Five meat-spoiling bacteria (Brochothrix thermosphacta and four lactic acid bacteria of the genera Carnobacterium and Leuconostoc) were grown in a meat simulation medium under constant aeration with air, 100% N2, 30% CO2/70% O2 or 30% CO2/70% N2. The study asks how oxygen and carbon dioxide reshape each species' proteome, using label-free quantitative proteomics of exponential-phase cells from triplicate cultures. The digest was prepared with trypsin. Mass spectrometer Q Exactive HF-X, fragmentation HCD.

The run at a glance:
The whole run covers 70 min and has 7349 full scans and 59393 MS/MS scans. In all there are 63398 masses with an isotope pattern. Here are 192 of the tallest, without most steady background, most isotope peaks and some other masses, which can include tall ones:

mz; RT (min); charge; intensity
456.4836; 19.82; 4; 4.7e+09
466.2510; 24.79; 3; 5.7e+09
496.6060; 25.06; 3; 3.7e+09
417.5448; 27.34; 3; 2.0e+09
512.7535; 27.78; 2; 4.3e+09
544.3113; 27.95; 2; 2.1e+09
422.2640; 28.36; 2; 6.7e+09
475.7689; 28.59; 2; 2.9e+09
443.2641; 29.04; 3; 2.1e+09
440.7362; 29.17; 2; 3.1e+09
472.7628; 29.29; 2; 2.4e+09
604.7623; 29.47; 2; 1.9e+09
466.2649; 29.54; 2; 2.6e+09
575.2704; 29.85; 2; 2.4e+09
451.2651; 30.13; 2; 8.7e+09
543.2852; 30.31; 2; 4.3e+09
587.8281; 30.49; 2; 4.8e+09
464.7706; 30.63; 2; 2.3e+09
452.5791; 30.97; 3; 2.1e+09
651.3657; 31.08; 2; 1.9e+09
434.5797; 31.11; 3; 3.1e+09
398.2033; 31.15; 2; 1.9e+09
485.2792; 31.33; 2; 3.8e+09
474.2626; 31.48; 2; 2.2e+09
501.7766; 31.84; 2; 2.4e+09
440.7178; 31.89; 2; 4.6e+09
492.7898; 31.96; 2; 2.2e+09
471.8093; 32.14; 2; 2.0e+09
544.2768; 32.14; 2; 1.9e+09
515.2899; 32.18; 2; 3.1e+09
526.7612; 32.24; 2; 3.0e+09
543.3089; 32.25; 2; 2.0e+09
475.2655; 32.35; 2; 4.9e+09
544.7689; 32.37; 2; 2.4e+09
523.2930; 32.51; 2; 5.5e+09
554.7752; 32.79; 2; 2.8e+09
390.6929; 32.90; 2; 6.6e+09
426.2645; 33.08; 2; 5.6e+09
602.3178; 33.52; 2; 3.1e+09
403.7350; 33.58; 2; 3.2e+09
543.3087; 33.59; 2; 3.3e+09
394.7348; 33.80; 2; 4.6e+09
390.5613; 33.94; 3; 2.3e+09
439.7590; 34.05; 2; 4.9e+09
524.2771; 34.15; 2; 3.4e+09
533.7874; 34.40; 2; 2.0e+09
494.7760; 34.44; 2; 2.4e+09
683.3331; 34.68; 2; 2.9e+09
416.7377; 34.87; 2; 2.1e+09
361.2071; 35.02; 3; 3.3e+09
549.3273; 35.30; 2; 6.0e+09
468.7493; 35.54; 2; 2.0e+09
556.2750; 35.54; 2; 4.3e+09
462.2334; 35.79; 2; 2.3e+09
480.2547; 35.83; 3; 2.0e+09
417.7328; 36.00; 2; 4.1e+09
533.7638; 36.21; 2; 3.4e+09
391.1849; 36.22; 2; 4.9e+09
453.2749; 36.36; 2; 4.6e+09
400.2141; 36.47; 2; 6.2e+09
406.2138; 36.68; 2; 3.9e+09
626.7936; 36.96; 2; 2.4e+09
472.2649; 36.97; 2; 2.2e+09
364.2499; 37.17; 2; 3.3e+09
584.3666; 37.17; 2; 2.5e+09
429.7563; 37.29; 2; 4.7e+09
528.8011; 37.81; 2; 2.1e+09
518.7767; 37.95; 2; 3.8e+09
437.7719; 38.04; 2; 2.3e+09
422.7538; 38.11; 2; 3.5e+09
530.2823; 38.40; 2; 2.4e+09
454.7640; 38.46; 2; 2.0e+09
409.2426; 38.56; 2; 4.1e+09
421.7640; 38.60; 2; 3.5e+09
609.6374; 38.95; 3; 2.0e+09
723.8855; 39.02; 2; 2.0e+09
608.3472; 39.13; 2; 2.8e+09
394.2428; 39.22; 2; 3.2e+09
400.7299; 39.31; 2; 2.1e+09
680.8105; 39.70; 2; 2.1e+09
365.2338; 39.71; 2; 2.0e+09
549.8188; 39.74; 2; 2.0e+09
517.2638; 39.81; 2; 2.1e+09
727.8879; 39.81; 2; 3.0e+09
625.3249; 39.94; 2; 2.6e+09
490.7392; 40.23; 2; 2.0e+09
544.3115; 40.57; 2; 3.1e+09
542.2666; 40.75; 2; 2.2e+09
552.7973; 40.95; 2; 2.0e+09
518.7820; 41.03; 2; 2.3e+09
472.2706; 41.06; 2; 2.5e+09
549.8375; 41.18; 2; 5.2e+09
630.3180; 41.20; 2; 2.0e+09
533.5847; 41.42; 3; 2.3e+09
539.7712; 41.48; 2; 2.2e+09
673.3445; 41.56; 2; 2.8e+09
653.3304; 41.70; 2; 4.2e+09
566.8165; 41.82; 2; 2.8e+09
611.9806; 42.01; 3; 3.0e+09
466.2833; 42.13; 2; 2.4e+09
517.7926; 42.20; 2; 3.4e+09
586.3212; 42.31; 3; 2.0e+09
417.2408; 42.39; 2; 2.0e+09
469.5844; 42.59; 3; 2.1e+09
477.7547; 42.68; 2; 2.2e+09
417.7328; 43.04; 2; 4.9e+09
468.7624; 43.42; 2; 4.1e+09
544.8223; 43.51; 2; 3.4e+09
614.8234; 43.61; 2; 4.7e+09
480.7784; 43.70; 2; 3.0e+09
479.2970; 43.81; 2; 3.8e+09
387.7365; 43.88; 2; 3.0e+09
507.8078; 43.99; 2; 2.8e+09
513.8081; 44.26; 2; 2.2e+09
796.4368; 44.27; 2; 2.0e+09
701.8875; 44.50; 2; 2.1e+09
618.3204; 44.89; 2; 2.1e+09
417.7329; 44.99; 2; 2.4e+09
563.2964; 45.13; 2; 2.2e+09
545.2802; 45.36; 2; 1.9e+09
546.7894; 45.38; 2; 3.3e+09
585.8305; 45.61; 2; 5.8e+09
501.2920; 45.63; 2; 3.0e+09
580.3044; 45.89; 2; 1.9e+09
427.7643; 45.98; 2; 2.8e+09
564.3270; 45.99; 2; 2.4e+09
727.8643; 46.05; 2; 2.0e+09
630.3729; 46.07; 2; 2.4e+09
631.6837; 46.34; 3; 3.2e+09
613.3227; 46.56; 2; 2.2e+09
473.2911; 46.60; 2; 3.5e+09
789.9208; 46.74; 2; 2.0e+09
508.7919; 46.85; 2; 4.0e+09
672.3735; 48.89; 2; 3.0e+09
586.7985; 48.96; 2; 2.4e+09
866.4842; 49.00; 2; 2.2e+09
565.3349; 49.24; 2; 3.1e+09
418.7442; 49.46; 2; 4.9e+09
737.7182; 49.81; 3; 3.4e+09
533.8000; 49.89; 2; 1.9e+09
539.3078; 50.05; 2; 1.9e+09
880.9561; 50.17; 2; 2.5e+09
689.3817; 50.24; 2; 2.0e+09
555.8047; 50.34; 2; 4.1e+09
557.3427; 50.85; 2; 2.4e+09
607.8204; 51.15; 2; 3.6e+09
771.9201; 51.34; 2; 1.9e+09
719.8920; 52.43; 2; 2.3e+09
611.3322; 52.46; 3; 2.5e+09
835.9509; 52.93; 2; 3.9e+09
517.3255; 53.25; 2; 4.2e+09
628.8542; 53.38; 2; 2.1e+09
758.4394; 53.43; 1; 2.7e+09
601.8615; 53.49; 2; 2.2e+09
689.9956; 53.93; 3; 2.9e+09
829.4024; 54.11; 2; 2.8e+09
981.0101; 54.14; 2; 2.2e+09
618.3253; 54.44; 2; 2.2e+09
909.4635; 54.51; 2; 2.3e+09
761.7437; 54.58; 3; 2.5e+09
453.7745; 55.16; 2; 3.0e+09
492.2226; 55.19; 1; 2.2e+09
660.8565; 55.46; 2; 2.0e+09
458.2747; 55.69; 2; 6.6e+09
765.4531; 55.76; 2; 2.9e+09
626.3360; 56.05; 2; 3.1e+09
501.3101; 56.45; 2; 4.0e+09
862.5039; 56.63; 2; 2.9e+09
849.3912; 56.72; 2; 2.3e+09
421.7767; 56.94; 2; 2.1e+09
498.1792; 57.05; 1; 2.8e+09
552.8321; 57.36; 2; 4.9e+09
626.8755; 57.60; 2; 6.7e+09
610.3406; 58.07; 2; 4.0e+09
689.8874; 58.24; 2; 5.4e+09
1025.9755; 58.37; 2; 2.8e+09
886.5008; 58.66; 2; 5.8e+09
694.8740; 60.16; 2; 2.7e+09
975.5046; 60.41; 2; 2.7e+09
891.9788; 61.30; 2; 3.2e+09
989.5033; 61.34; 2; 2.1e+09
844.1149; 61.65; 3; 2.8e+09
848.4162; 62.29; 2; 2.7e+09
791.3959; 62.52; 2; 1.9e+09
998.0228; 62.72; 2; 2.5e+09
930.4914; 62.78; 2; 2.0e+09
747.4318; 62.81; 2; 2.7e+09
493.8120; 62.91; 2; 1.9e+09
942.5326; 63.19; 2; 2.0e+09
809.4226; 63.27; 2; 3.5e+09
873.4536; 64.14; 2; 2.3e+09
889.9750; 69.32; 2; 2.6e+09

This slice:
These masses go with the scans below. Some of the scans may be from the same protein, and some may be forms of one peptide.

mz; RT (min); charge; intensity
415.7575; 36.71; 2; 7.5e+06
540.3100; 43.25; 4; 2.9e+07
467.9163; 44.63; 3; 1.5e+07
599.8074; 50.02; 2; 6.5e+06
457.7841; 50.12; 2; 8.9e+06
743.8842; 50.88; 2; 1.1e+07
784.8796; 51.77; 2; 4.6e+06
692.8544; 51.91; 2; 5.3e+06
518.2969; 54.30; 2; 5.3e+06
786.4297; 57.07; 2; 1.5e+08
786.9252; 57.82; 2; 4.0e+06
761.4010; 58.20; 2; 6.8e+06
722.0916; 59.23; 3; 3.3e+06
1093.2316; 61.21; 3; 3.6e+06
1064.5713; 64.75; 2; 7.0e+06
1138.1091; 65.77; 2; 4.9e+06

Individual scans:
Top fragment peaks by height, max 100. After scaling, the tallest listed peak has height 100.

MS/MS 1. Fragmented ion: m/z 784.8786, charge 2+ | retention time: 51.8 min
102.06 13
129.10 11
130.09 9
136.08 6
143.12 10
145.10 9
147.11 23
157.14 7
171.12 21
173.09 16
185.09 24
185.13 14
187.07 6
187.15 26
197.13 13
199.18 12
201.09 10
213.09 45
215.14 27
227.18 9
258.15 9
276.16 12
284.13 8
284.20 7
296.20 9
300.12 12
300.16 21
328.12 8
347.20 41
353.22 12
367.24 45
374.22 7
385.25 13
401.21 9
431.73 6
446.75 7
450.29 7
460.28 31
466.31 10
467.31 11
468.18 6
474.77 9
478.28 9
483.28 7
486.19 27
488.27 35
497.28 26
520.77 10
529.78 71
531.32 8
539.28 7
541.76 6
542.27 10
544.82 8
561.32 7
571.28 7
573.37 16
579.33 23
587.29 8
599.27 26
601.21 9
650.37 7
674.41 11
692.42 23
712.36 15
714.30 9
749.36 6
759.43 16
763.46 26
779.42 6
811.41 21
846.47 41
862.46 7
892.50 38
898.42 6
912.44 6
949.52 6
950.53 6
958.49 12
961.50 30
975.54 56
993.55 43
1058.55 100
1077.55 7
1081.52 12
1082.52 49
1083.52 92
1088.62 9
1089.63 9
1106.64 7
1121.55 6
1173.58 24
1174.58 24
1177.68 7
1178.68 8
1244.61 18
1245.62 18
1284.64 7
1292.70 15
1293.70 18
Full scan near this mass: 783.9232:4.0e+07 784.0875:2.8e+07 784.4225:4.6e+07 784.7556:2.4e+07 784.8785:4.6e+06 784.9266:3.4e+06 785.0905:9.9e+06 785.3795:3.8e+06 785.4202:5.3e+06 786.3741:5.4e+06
First choice: TATSSYFPAYAFDK
Estimated confidence: probable, 90%
Source protein: ASCH domain-containing protein (C122C_0574, A0A9Q3SYQ9)
Assignments:
147.11	y1
811.41	y7
958.49	y8
1121.55	y9
173.09	b2
129.10	y1-H2O
130.09	y1-NH3
145.10	a2
136.08	imm Y
Looks chimeric with: LLNHTLAETLADPDSGEIIAEK, charge 3, m/z 784.08; its peaks: b2 227.18, y2 276.16, y3 347.20, y4 460.28, b4 478.28, y5 573.37, b5 579.33, b6 692.42, y7 759.43, b7 763.46, y8 846.47, b8 892.50, y9 961.50, b9 993.55, y10 1058.55, b10 1106.64, y11 1173.58, b11 1177.68, y12 1244.61, b12 1292.70

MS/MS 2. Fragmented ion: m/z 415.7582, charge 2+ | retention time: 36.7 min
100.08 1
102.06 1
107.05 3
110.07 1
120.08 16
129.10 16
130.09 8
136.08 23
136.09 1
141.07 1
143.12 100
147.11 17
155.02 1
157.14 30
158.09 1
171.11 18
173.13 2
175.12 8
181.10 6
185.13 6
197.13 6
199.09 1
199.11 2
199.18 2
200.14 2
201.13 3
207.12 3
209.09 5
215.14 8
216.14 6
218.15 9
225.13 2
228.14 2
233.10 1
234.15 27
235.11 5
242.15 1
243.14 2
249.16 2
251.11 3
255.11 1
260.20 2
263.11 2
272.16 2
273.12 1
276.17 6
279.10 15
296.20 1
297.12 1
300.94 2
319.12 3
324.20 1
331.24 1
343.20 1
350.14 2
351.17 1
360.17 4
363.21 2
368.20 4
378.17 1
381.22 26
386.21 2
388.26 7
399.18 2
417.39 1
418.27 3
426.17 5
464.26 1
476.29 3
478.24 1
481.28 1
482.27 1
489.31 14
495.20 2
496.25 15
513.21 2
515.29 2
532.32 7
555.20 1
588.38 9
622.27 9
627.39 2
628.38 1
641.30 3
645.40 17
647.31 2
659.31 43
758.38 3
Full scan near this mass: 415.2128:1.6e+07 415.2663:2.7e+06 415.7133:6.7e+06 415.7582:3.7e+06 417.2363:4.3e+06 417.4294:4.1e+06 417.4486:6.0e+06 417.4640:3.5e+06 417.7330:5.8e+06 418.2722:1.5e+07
First choice: ELVTGIAK
Estimated confidence: probable, 90%
Source protein: Bifunctional ligase/repressor BirA (birA, A0AB35FZY5)
Assignments:
147.11	y1
218.15	y2
331.24	y3
388.26	y4
489.31	y5
588.38	y6
243.14	b2
129.10	y1-H2O
130.09	y1-NH3
200.14	y2-H2O
201.13	y2-NH3
225.13	b2-H2O
324.20	b3-H2O
102.06	a1
215.14	a2
Looks chimeric with: AVYDFSK, charge 2, m/z 415.21; its peaks: b2 171.11, y2 234.15, y3 381.22, y4 496.25, y5 659.31, y6 758.38

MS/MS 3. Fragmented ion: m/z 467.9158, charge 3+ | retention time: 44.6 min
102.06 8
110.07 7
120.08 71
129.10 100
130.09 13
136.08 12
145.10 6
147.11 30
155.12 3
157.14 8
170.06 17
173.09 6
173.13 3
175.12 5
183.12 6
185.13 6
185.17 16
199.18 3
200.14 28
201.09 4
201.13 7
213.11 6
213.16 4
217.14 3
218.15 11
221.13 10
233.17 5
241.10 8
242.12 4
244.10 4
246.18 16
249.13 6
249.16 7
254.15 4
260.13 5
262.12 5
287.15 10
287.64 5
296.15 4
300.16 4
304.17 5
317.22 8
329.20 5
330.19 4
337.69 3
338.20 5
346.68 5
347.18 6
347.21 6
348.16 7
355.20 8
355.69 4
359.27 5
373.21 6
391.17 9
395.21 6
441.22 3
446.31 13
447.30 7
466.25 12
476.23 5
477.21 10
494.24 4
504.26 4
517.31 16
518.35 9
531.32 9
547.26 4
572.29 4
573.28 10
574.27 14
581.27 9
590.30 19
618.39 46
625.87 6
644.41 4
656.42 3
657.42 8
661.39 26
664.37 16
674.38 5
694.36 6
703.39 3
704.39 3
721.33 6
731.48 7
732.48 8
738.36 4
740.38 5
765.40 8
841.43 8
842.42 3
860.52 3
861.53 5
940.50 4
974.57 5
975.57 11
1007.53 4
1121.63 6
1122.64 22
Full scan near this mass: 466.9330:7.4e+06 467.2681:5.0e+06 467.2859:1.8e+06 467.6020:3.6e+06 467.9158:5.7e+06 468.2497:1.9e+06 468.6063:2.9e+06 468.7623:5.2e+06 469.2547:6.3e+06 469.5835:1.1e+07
First choice: QVHEPFFAEVAK
Estimated confidence: probable, 90%
Source protein: ASCH domain-containing protein (C122C_0574, A0A9Q3SYQ9)
Assignments:
147.11	y1
218.15	y2
317.22	y3
664.37	y6
494.24	b4
296.15	b5²⁺
738.36	b6
129.10	y1-H2O
130.09	y1-NH3
201.13	y2-NH3
476.23	b4-H2O
477.21	b4-NH3
574.27	b5-NH3
287.15	b5-H2O²⁺
200.14	a2
466.25	a4
300.16	internal AEV
102.06	imm E
110.07	imm H
120.08	imm F

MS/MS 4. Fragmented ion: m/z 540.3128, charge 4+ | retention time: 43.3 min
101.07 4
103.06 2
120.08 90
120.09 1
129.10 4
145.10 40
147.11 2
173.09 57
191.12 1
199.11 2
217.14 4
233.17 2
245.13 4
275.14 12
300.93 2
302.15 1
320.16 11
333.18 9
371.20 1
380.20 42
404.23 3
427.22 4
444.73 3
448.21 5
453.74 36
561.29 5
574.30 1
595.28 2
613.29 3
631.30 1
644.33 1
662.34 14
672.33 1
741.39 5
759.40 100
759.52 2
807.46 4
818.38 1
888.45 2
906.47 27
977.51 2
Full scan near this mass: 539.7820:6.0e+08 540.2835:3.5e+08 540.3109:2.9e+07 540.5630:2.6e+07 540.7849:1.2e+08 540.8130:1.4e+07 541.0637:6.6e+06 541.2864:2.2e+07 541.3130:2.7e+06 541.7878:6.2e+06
First choice: unidentified

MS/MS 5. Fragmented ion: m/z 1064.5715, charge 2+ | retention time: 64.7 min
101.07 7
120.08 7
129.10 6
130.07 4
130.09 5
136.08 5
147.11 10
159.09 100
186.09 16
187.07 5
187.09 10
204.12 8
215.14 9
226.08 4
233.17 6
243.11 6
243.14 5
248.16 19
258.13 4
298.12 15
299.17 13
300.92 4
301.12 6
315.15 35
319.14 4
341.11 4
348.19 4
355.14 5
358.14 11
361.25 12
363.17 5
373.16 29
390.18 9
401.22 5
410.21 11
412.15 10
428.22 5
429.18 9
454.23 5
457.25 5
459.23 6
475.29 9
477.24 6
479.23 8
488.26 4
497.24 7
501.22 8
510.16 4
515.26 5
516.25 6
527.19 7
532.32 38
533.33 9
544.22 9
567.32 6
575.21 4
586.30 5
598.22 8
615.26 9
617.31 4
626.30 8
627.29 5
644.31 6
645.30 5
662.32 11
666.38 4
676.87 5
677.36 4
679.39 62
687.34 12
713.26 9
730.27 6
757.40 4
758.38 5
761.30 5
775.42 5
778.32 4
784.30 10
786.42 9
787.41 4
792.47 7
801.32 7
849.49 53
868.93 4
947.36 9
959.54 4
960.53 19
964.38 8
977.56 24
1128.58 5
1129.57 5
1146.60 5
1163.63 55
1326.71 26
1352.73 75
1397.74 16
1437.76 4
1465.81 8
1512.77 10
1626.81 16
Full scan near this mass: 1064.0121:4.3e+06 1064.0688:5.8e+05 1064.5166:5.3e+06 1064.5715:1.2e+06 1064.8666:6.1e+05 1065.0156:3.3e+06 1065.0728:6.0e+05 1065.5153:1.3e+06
First choice: EIGQSFIPQDLIVTEYFK isolated at M+1
Estimated confidence: confident, 99%
Source protein: ASCH domain-containing protein (C122C_0574, A0A9Q3SYQ9)
Assignments:
147.11	y1
457.25	y3
586.30	y4
687.34	y5
786.42	y6
1352.73	y11
676.87	y11²⁺
1465.81	y12
243.14	b2
428.22	b4
662.32	b6
775.42	b7
129.10	y1-H2O
130.09	y1-NH3
410.21	b4-H2O
497.24	b5-H2O
644.31	b6-H2O
645.30	b6-NH3
757.40	b7-H2O
758.38	b7-NH3
215.14	a2
101.07	imm Q
120.08	imm F
136.08	imm Y

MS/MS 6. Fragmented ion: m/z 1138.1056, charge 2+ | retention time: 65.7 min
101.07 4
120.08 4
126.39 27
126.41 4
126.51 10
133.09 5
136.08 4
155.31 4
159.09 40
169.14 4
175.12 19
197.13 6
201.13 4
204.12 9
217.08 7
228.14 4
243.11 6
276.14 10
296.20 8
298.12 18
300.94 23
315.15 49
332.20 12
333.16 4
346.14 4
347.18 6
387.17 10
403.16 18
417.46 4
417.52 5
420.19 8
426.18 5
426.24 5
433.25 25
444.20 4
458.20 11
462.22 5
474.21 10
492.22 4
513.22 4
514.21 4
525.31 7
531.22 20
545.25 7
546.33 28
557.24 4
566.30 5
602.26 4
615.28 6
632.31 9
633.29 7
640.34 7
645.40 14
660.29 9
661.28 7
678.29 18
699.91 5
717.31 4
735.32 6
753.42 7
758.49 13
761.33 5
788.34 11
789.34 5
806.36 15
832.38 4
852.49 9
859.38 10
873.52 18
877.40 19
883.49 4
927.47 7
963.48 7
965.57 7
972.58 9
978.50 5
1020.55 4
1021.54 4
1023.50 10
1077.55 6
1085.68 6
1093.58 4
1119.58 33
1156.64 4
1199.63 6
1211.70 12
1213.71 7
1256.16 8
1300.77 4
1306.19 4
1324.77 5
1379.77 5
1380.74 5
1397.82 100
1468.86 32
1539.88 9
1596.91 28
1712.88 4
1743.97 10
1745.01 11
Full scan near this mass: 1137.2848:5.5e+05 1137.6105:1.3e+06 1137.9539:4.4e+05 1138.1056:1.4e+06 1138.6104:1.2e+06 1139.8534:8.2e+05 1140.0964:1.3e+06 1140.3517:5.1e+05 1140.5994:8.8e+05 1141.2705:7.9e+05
First choice: SEWQFGAAPSQLVDLVITGQK isolated at M+1
Estimated confidence: confident, 99%
Source protein: ASCH domain-containing protein (C122C_0574, A0A9Q3SYQ9)
Assignments:
332.20	y3
433.25	y4
546.33	y5
645.40	y6
758.49	y7
873.52	y8
972.58	y9
1085.68	y10
1300.77	y12
1397.82	y13
1468.86	y14
1539.88	y15
1596.91	y16
1743.97	y17
217.08	b2
403.16	b3
531.22	b4
678.29	b5
735.32	b6
806.36	b7
877.40	b8
1020.55	y19-H2O²⁺
513.22	b4-H2O
514.21	b4-NH3
660.29	b5-H2O
661.28	b5-NH3
717.31	b6-H2O
788.34	b7-H2O
789.34	b7-NH3
859.38	b8-H2O
276.14	internal QF
315.15	internal WQ
333.16	internal QFG
347.18	internal FGAA
426.18	internal EWQ-H2O
426.24	internal PSQL
444.20	internal EWQ
462.22	internal WQF
525.31	internal PSQLV
101.07	imm Q
120.08	imm F
159.09	imm W

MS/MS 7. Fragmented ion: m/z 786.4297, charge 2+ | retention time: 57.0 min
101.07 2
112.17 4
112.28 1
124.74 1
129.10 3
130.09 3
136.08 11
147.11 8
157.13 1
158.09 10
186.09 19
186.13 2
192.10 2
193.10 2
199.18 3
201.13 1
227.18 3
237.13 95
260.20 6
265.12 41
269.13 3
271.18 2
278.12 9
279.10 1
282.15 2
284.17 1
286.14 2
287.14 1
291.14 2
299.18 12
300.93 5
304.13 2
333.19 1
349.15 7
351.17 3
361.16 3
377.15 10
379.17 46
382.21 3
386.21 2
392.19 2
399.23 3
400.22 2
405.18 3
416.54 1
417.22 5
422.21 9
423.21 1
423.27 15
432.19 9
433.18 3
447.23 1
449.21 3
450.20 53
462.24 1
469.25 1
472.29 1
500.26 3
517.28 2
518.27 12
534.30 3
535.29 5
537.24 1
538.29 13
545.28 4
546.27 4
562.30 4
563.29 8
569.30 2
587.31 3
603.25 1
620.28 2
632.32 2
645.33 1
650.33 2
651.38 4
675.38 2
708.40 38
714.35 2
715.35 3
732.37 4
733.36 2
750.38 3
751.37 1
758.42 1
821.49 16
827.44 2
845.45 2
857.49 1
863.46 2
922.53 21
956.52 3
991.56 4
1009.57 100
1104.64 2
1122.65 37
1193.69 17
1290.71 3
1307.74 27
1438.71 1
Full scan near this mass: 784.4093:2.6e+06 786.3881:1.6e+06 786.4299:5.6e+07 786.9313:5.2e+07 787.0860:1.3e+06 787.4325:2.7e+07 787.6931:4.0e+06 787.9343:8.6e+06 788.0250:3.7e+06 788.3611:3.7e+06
First choice: TYNAISTIGLDYLK
Estimated confidence: confident, 99%
Source protein: D-3-phosphoglycerate dehydrogenase (KIJ12_08425, A0A9Q3XTQ0)
Assignments:
147.11	y1
260.20	y2
423.27	y3
538.29	y4
651.38	y5
708.40	y6
821.49	y7
922.53	y8
1009.57	y9
1122.65	y10
1193.69	y11
1307.74	y12
265.12	b2
379.17	b3
450.20	b4
563.29	b5
650.33	b6
751.37	b7
129.10	y1-H2O
130.09	y1-NH3
991.56	y9-H2O
1104.64	y10-H2O
1290.71	y12-NH3
361.16	b3-H2O
432.19	b4-H2O
433.18	b4-NH3
545.28	b5-H2O
546.27	b5-NH3
632.32	b6-H2O
733.36	b7-H2O
237.13	a2
351.17	a3
422.21	a4
535.29	a5
158.09	internal NA-CO
186.09	internal NA
201.13	internal IS
278.12	internal YN
279.10	internal DY
286.14	internal GLD
299.18	internal NAI
349.15	internal YNA
386.21	internal NAIS
392.19	internal LDY
399.23	internal IGLD
449.21	internal GLDY
462.24	internal YNAI
136.08	imm Y

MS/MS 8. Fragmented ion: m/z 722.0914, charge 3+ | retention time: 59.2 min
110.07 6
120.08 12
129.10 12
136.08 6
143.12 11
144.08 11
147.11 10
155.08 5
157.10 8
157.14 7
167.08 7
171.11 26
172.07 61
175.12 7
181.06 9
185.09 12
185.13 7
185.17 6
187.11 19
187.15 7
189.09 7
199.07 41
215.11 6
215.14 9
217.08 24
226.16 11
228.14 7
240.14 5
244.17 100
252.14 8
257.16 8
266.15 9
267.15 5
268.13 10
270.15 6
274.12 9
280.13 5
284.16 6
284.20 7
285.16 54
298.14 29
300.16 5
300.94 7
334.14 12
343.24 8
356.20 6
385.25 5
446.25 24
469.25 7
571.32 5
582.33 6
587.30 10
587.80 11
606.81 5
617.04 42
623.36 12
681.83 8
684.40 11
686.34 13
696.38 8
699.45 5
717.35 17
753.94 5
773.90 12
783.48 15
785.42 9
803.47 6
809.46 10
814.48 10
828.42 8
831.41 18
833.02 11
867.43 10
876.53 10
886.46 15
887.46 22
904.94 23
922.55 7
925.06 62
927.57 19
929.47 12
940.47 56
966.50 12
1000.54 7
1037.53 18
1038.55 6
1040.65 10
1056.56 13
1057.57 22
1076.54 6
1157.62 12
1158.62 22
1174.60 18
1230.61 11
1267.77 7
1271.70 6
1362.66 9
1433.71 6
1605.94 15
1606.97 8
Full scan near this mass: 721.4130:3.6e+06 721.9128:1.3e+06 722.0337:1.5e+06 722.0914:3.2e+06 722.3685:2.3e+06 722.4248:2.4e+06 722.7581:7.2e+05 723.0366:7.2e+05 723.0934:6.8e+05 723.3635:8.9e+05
First choice: ESVPSVGQLNLILDDKLVPK
Estimated confidence: confident, 99%
Source protein: ASCH domain-containing protein (C122C_0574, A0A9Q3SYQ9)
Assignments:
147.11	y1
244.17	y2
343.24	y3
699.45	y6
814.48	y7
927.57	y8
1040.65	y9
1267.77	y11
783.48	y14²⁺
833.02	y15²⁺
876.53	y16²⁺
925.06	y17²⁺
617.04	y17³⁺
217.08	b2
129.10	y1-H2O
226.16	y2-H2O
284.20	y5-NH3²⁺
199.07	b2-H2O
298.14	b3-H2O
189.09	a2
266.15	internal SVP-H2O
284.16	internal SVP
285.16	internal VGQ
356.20	internal QLN
469.25	internal PSVGQ
582.33	internal PSVGQL

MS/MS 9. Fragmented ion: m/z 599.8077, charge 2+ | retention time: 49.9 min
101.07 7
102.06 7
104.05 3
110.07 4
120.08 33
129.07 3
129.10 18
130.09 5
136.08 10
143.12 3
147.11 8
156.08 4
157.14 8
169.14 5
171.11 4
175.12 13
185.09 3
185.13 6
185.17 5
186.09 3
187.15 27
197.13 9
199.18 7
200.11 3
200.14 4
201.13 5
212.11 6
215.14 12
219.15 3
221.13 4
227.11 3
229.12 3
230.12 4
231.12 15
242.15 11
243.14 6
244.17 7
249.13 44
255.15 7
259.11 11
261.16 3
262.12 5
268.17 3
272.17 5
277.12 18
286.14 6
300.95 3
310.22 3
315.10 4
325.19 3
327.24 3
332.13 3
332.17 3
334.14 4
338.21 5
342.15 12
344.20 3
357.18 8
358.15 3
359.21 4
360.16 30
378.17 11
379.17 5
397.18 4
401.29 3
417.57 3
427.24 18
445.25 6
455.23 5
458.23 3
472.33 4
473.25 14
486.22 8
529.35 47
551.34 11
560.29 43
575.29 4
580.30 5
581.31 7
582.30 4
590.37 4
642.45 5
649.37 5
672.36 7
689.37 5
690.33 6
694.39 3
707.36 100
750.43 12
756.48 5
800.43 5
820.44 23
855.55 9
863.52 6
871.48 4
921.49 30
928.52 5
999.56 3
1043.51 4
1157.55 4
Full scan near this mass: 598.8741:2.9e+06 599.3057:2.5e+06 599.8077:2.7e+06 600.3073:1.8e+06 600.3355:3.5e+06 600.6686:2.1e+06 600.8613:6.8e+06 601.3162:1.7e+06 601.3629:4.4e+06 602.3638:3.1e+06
First choice: EFTIFSNSPR isolated at M+1
Estimated confidence: confident, 99%
Source protein: ASCH domain-containing protein (C122C_0574, A0A9Q3SYQ9)
Assignments:
175.12	y1
272.17	y2
359.21	y3
473.25	y4
560.29	y5
707.36	y6
820.44	y7
921.49	y8
277.12	b2
378.17	b3
255.15	y2-NH3
690.33	y6-NH3
259.11	b2-H2O
360.16	b3-H2O
102.06	a1
249.13	a2
185.09	internal SP
187.15	internal TI-CO
197.13	internal TI-H2O
215.14	internal TI
261.16	internal IF
120.08	imm F

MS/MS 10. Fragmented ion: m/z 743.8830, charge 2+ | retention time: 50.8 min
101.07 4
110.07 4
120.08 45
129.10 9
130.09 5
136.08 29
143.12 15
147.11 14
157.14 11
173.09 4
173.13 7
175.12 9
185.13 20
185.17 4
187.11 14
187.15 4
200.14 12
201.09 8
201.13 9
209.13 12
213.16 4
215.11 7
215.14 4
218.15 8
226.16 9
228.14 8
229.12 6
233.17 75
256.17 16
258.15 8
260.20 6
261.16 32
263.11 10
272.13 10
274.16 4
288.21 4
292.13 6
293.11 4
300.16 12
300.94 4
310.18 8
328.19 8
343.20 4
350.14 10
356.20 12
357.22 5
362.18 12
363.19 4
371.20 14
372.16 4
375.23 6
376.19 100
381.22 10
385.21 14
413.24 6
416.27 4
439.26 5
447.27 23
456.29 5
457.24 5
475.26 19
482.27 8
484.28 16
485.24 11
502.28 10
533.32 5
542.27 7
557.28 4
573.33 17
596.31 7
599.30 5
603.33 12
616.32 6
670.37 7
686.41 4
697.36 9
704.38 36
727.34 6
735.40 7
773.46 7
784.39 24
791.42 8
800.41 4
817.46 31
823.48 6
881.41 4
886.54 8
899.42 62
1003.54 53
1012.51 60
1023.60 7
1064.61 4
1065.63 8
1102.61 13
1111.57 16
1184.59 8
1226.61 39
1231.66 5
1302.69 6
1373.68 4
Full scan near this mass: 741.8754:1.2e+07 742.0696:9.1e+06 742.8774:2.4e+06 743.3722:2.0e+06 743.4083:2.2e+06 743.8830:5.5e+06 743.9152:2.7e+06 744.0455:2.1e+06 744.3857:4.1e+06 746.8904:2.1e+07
First choice: LFDVIDSTNTYAK
Estimated confidence: confident, 99%
Source protein: Bifunctional ligase/repressor BirA (birA, A0AB35FZY5)
Assignments:
147.11	y1
218.15	y2
381.22	y3
482.27	y4
596.31	y5
697.36	y6
784.39	y7
899.42	y8
1012.51	y9
1111.57	y10
1226.61	y11
1373.68	y12
261.16	b2
376.19	b3
475.26	b4
129.10	y1-H2O
130.09	y1-NH3
200.14	y2-H2O
201.13	y2-NH3
881.41	y8-H2O
233.17	a2
447.27	a4
185.17	internal VI-CO
187.11	internal DV-CO
213.16	internal VI
215.11	internal DV
229.12	internal ID
263.11	internal FD
328.19	internal DVI
362.18	internal FDV
120.08	imm F
136.08	imm Y
Looks chimeric with: IAAEVWLTTGAQAR, charge 2, m/z 743.91; its peaks: y1 175.12, b2 185.13, b3 256.17, b4 385.21, b5 484.28, y5 502.28, y6 603.33, b6 670.37, y7 704.38, y8 817.46, y9 1003.54, y10 1102.61, y11 1231.66

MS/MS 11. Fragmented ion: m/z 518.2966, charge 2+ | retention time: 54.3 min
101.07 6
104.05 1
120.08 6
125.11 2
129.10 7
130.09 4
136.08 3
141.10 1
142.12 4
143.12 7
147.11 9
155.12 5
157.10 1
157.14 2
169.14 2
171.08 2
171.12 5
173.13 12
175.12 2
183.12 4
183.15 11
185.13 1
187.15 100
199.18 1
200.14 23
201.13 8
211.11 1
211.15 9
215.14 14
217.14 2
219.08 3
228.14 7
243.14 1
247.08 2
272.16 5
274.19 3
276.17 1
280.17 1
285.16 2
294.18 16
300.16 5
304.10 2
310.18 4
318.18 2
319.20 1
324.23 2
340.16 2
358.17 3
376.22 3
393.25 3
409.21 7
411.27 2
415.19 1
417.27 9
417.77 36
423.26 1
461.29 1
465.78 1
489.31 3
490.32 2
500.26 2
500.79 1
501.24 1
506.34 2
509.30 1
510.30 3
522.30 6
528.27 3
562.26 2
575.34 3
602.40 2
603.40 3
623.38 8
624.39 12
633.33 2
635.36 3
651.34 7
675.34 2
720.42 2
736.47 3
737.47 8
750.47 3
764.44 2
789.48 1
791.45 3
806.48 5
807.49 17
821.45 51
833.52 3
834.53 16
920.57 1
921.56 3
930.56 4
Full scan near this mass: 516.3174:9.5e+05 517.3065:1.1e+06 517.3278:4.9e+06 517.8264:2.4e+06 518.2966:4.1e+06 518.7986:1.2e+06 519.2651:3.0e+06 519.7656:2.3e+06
First choice: TIGIELDFK
Estimated confidence: confident, 99%
Source protein: Bifunctional ligase/repressor BirA (birA, A0AB35FZY5)
Assignments:
147.11	y1
294.18	y2
409.21	y3
522.30	y4
651.34	y5
821.45	y7
215.14	b2
272.16	b3
129.10	y1-H2O
130.09	y1-NH3
276.17	y2-H2O
633.33	y5-H2O
187.15	a2
300.16	internal GIE
340.16	internal ELD-H2O
358.17	internal ELD
120.08	imm F
Looks chimeric with: LSPLLSIYK, charge 2, m/z 517.32; its peaks: b2 201.13, y2 310.18, b4 411.27, y3 423.26, y4 510.30, y5 623.38, y6 736.47, y7 833.52

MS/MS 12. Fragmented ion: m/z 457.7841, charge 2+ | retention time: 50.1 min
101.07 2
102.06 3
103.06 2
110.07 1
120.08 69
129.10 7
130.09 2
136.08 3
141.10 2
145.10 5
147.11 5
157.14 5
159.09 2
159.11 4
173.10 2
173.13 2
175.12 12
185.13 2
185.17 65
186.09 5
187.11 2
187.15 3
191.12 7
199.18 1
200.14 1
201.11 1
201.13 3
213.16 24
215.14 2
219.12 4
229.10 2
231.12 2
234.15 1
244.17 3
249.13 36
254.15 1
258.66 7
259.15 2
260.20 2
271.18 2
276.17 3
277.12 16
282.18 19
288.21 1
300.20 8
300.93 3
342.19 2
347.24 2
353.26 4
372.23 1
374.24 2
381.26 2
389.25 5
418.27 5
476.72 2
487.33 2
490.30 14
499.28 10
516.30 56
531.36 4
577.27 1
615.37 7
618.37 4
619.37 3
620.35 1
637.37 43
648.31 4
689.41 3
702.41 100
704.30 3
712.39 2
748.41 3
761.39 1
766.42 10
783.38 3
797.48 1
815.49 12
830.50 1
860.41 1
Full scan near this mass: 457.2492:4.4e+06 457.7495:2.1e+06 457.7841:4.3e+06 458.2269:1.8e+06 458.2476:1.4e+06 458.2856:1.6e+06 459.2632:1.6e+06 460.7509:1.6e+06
First choice: VLSVPMIR
Estimated confidence: confident, 99%
Source protein: Bifunctional ligase/repressor BirA (birA, A0AB35FZY5)
Assignments:
175.12	y1
288.21	y2
516.30	y4
258.66	y4²⁺
615.37	y5
702.41	y6
815.49	y7
213.16	b2
300.20	b3
271.18	y2-NH3
499.28	y4-NH3
797.48	y7-H2O
282.18	b3-H2O
381.26	b4-H2O
185.17	a2
159.11	internal SV-CO
173.13	internal LS-CO
187.11	internal SV
201.13	internal LS
342.19	internal PMI
Looks chimeric with: FEFTLTR, charge 2, m/z 457.25; its peaks: y2 276.17, b2 277.12, y3 389.25, y4 490.30, y5 637.37, y6 766.42

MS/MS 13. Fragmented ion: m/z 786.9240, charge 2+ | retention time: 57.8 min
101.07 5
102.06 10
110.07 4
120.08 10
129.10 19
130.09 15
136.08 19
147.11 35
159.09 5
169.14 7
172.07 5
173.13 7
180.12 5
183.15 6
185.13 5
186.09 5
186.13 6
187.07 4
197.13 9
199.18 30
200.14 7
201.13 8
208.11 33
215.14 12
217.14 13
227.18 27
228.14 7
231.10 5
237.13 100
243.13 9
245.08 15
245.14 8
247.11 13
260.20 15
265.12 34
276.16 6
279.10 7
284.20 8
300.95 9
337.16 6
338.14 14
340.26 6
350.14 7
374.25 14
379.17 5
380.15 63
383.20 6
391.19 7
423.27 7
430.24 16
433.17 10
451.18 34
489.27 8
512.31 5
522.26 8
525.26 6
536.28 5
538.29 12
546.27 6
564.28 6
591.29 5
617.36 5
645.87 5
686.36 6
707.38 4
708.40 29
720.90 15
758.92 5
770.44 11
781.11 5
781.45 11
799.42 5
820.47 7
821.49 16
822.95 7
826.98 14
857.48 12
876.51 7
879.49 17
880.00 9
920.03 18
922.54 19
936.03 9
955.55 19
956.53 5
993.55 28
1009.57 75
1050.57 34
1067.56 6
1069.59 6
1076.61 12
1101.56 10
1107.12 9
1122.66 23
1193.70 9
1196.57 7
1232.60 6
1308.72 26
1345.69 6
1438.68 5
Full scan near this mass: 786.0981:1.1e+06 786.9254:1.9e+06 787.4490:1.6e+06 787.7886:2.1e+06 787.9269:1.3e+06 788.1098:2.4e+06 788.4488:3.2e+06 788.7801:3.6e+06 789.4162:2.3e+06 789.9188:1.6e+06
Relative to scan 7, this peptide measures about 0.99 Da heavier. Shared peaks include scan 7's y3, y4, y6, y7, y8, y9, y10 and y11. Moved by the same mass: that scan's b3 to 380.15, b5 to 564.28, y12 to 1308.72.
First choice: TYN(deam)AISTIGLDYLK
Estimated confidence: confident, 99%
Source protein: D-3-phosphoglycerate dehydrogenase (KIJ12_08425, A0A9Q3XTQ0)
Assignments:
147.11	y1
260.20	y2
423.27	y3
538.29	y4
708.40	y6
821.49	y7
922.54	y8
1009.57	y9
1122.66	y10
1193.70	y11
1308.72	y12
265.12	b2
380.15	b3
564.28	b5
129.10	y1-H2O
130.09	y1-NH3
247.11	b2-H2O
433.17	b4-H2O
546.27	b5-H2O
237.13	a2
536.28	a5
173.13	internal IS-CO
185.13	internal AI
187.07	internal N(deam)A
197.13	internal TI-H2O
201.13	internal IS
215.14	internal TI
279.10	internal YN(deam)
284.20	internal IGL
350.14	internal YN(deam)A
136.08	imm Y

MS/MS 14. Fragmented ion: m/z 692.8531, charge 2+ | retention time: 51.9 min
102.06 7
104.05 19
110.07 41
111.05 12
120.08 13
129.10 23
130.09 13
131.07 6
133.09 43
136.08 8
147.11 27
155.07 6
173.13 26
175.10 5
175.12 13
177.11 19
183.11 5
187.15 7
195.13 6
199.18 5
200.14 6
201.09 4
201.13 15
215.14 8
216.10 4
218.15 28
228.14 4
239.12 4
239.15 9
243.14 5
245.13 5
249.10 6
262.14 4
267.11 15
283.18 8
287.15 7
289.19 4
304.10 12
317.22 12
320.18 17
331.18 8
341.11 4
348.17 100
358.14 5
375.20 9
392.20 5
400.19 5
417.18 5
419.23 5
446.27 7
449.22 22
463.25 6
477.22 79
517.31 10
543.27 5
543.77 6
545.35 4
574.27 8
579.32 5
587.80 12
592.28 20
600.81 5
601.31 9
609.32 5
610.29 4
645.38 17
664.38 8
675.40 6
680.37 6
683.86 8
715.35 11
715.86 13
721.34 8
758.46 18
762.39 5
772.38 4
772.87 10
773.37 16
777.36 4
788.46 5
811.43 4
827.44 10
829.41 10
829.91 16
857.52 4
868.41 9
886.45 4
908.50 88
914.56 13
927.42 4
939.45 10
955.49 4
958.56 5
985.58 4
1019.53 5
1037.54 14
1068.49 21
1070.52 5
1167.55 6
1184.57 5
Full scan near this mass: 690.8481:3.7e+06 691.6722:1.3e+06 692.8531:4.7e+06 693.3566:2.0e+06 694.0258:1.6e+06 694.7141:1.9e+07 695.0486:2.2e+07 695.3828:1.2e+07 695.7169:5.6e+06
Against scan 3, the neutral mass is about 17.03 Da lighter. Shared peaks include scan 3's y1, y2, y3 and y6. Moved by the same mass: that scan's b4 to 477.22, b6 to 721.34.
First choice: (pyro)-QVHEPFFAEVAK
Estimated confidence: probable, 90%
Source protein: ASCH domain-containing protein (C122C_0574, A0A9Q3SYQ9)
Assignments:
147.11	y1
218.15	y2
317.22	y3
446.27	y4
517.31	y5
664.38	y6
908.50	y8
1037.54	y9
587.80	y10²⁺
348.17	b3
477.22	b4
574.27	b5
721.34	b6
868.41	b7
939.45	b8
1068.49	b9
1167.55	b10
129.10	y1-H2O
130.09	y1-NH3
200.14	y2-H2O
201.13	y2-NH3
1019.53	y9-H2O
183.11	a2
320.18	a3
449.22	a4
683.86	precursor-H2O²⁺
201.09	internal AE
239.12	internal HE-CO
245.13	internal PF
249.10	internal HE-H2O
267.11	internal HE
392.20	internal PFF
592.28	internal PFFAE
102.06	imm E
110.07	imm H
120.08	imm F

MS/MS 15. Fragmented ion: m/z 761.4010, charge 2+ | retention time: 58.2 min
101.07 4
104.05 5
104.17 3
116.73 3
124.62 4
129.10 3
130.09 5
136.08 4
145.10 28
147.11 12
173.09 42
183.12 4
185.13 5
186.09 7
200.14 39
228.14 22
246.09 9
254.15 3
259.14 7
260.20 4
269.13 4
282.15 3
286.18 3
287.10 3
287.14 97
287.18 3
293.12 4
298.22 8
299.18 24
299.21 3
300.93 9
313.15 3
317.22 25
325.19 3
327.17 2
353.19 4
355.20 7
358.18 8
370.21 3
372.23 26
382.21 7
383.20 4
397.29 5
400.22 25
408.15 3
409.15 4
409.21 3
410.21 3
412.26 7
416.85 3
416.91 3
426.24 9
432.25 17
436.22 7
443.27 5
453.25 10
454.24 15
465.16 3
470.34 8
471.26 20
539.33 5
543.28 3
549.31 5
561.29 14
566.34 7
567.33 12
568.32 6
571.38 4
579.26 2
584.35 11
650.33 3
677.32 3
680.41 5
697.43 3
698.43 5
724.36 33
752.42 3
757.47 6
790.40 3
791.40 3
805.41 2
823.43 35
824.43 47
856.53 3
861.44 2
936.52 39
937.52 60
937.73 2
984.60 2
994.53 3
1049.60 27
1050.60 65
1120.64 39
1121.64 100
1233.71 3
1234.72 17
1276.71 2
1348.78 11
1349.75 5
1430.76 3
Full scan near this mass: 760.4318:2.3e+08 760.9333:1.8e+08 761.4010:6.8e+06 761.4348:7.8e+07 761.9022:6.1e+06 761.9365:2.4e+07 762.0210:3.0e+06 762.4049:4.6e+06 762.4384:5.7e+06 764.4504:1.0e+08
First choice: MNYEQVWTPLLK
Estimated confidence: probable, 90%
Source protein: ASCH domain-containing protein (C122C_0574, A0A9Q3SYQ9)
Assignments:
147.11	y1
260.20	y2
470.34	y4
571.38	y5
757.47	y6
856.53	y7
984.60	y8
1276.71	y10
246.09	b2
409.15	b3
129.10	y1-H2O
130.09	y1-NH3
101.07	imm Q
104.05	imm M
136.08	imm Y
Looks chimeric with: TANIALLVYEDGIK, charge 2, m/z 760.43; its peaks: b2 173.09, b3 287.14, y3 317.22, b4 400.22, y4 432.25, b5 471.26, y5 561.29, b6 584.35, b7 697.43, y6 724.36, y7 823.43, y8 936.52, y9 1049.60, y10 1120.64

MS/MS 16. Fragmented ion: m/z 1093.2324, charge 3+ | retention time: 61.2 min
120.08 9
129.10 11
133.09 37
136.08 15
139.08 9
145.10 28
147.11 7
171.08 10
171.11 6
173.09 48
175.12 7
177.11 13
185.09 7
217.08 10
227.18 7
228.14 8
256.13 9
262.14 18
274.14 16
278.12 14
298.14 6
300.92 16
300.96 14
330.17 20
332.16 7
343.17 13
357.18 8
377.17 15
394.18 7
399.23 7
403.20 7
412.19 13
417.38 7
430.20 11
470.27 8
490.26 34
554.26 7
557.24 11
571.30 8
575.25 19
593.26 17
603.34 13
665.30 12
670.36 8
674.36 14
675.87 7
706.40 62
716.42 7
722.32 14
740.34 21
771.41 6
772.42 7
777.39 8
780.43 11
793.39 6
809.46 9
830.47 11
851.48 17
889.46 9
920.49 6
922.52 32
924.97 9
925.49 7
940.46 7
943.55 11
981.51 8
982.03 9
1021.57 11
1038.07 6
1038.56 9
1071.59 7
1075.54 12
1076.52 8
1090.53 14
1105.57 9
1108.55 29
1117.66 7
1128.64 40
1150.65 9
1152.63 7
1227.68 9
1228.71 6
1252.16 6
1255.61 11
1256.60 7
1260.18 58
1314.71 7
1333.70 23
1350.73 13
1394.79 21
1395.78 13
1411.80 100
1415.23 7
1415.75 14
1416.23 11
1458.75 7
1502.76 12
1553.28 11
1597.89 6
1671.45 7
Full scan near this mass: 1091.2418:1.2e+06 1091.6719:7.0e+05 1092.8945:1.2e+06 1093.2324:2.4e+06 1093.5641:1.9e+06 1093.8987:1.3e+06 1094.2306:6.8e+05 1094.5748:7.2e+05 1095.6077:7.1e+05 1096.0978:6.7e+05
First choice: TATSSYFPAYAFDKESVPSVGQLNLILDDK isolated at M+1
Estimated confidence: confident, 99%
Source protein: ASCH domain-containing protein (C122C_0574, A0A9Q3SYQ9)
Assignments:
147.11	y1
262.14	y2
377.17	y3
490.26	y4
603.34	y5
716.42	y6
830.47	y7
943.55	y8
1071.59	y9
1128.64	y10
1227.68	y11
1314.71	y12
1411.80	y13
706.40	y13²⁺
1597.89	y15
1260.18	y23²⁺
1333.70	y24²⁺
1415.23	y25²⁺
1458.75	y26²⁺
173.09	b2
274.14	b3
129.10	y1-H2O
256.13	b3-H2O
343.17	b4-H2O
430.20	b5-H2O
593.26	b6-H2O
740.34	b7-H2O
145.10	a2
185.09	internal PS
217.08	internal ES
227.18	internal LI
228.14	internal LN
332.16	internal PAY
403.20	internal PAYA
665.30	internal PAYAFD
120.08	imm F
136.08	imm Y

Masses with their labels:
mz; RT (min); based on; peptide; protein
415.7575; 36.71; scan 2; ELVTGIAK; birA
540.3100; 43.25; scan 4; unassigned; -
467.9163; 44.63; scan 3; QVHEPFFAEVAK; ASCH domain-containing protein (A0A9Q3SYQ9)
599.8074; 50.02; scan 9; EFTIFSNSPR isolated at M+1; ASCH domain-containing protein (A0A9Q3SYQ9)
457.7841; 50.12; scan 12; VLSVPMIR; birA
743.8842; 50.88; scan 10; LFDVIDSTNTYAK; birA
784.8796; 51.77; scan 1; TATSSYFPAYAFDK; ASCH domain-containing protein (A0A9Q3SYQ9)
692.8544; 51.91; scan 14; (pyro)-QVHEPFFAEVAK; ASCH domain-containing protein (A0A9Q3SYQ9)
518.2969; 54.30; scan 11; TIGIELDFK; birA
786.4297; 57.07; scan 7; TYNAISTIGLDYLK; D-3-phosphoglycerate dehydrogenase (A0A9Q3XTQ0)
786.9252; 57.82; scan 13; TYN(deam)AISTIGLDYLK; D-3-phosphoglycerate dehydrogenase (A0A9Q3XTQ0)
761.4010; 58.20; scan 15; MNYEQVWTPLLK; ASCH domain-containing protein (A0A9Q3SYQ9)
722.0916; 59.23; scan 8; ESVPSVGQLNLILDDKLVPK; ASCH domain-containing protein (A0A9Q3SYQ9)
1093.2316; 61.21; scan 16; TATSSYFPAYAFDKESVPSVGQLNLILDDK isolated at M+1; ASCH domain-containing protein (A0A9Q3SYQ9)
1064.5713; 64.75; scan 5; EIGQSFIPQDLIVTEYFK isolated at M+1; ASCH domain-containing protein (A0A9Q3SYQ9)
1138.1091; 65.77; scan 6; SEWQFGAAPSQLVDLVITGQK isolated at M+1; ASCH domain-containing protein (A0A9Q3SYQ9)

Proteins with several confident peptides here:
- Scans 1, 3, 5, 6, 8, 9, 14, 15 and 16: 8 peptides of ASCH domain-containing protein (C122C_0574, A0A9Q3SYQ9). These scans cover residues 1-77 and 113-142 of its 147 residues.
- Scans 2, 10, 11 and 12: 4 peptides of Bifunctional ligase/repressor BirA (birA, A0AB35FZY5). These scans cover residues 64-71, 82-94, 166-174 and 283-290 of its 326 residues.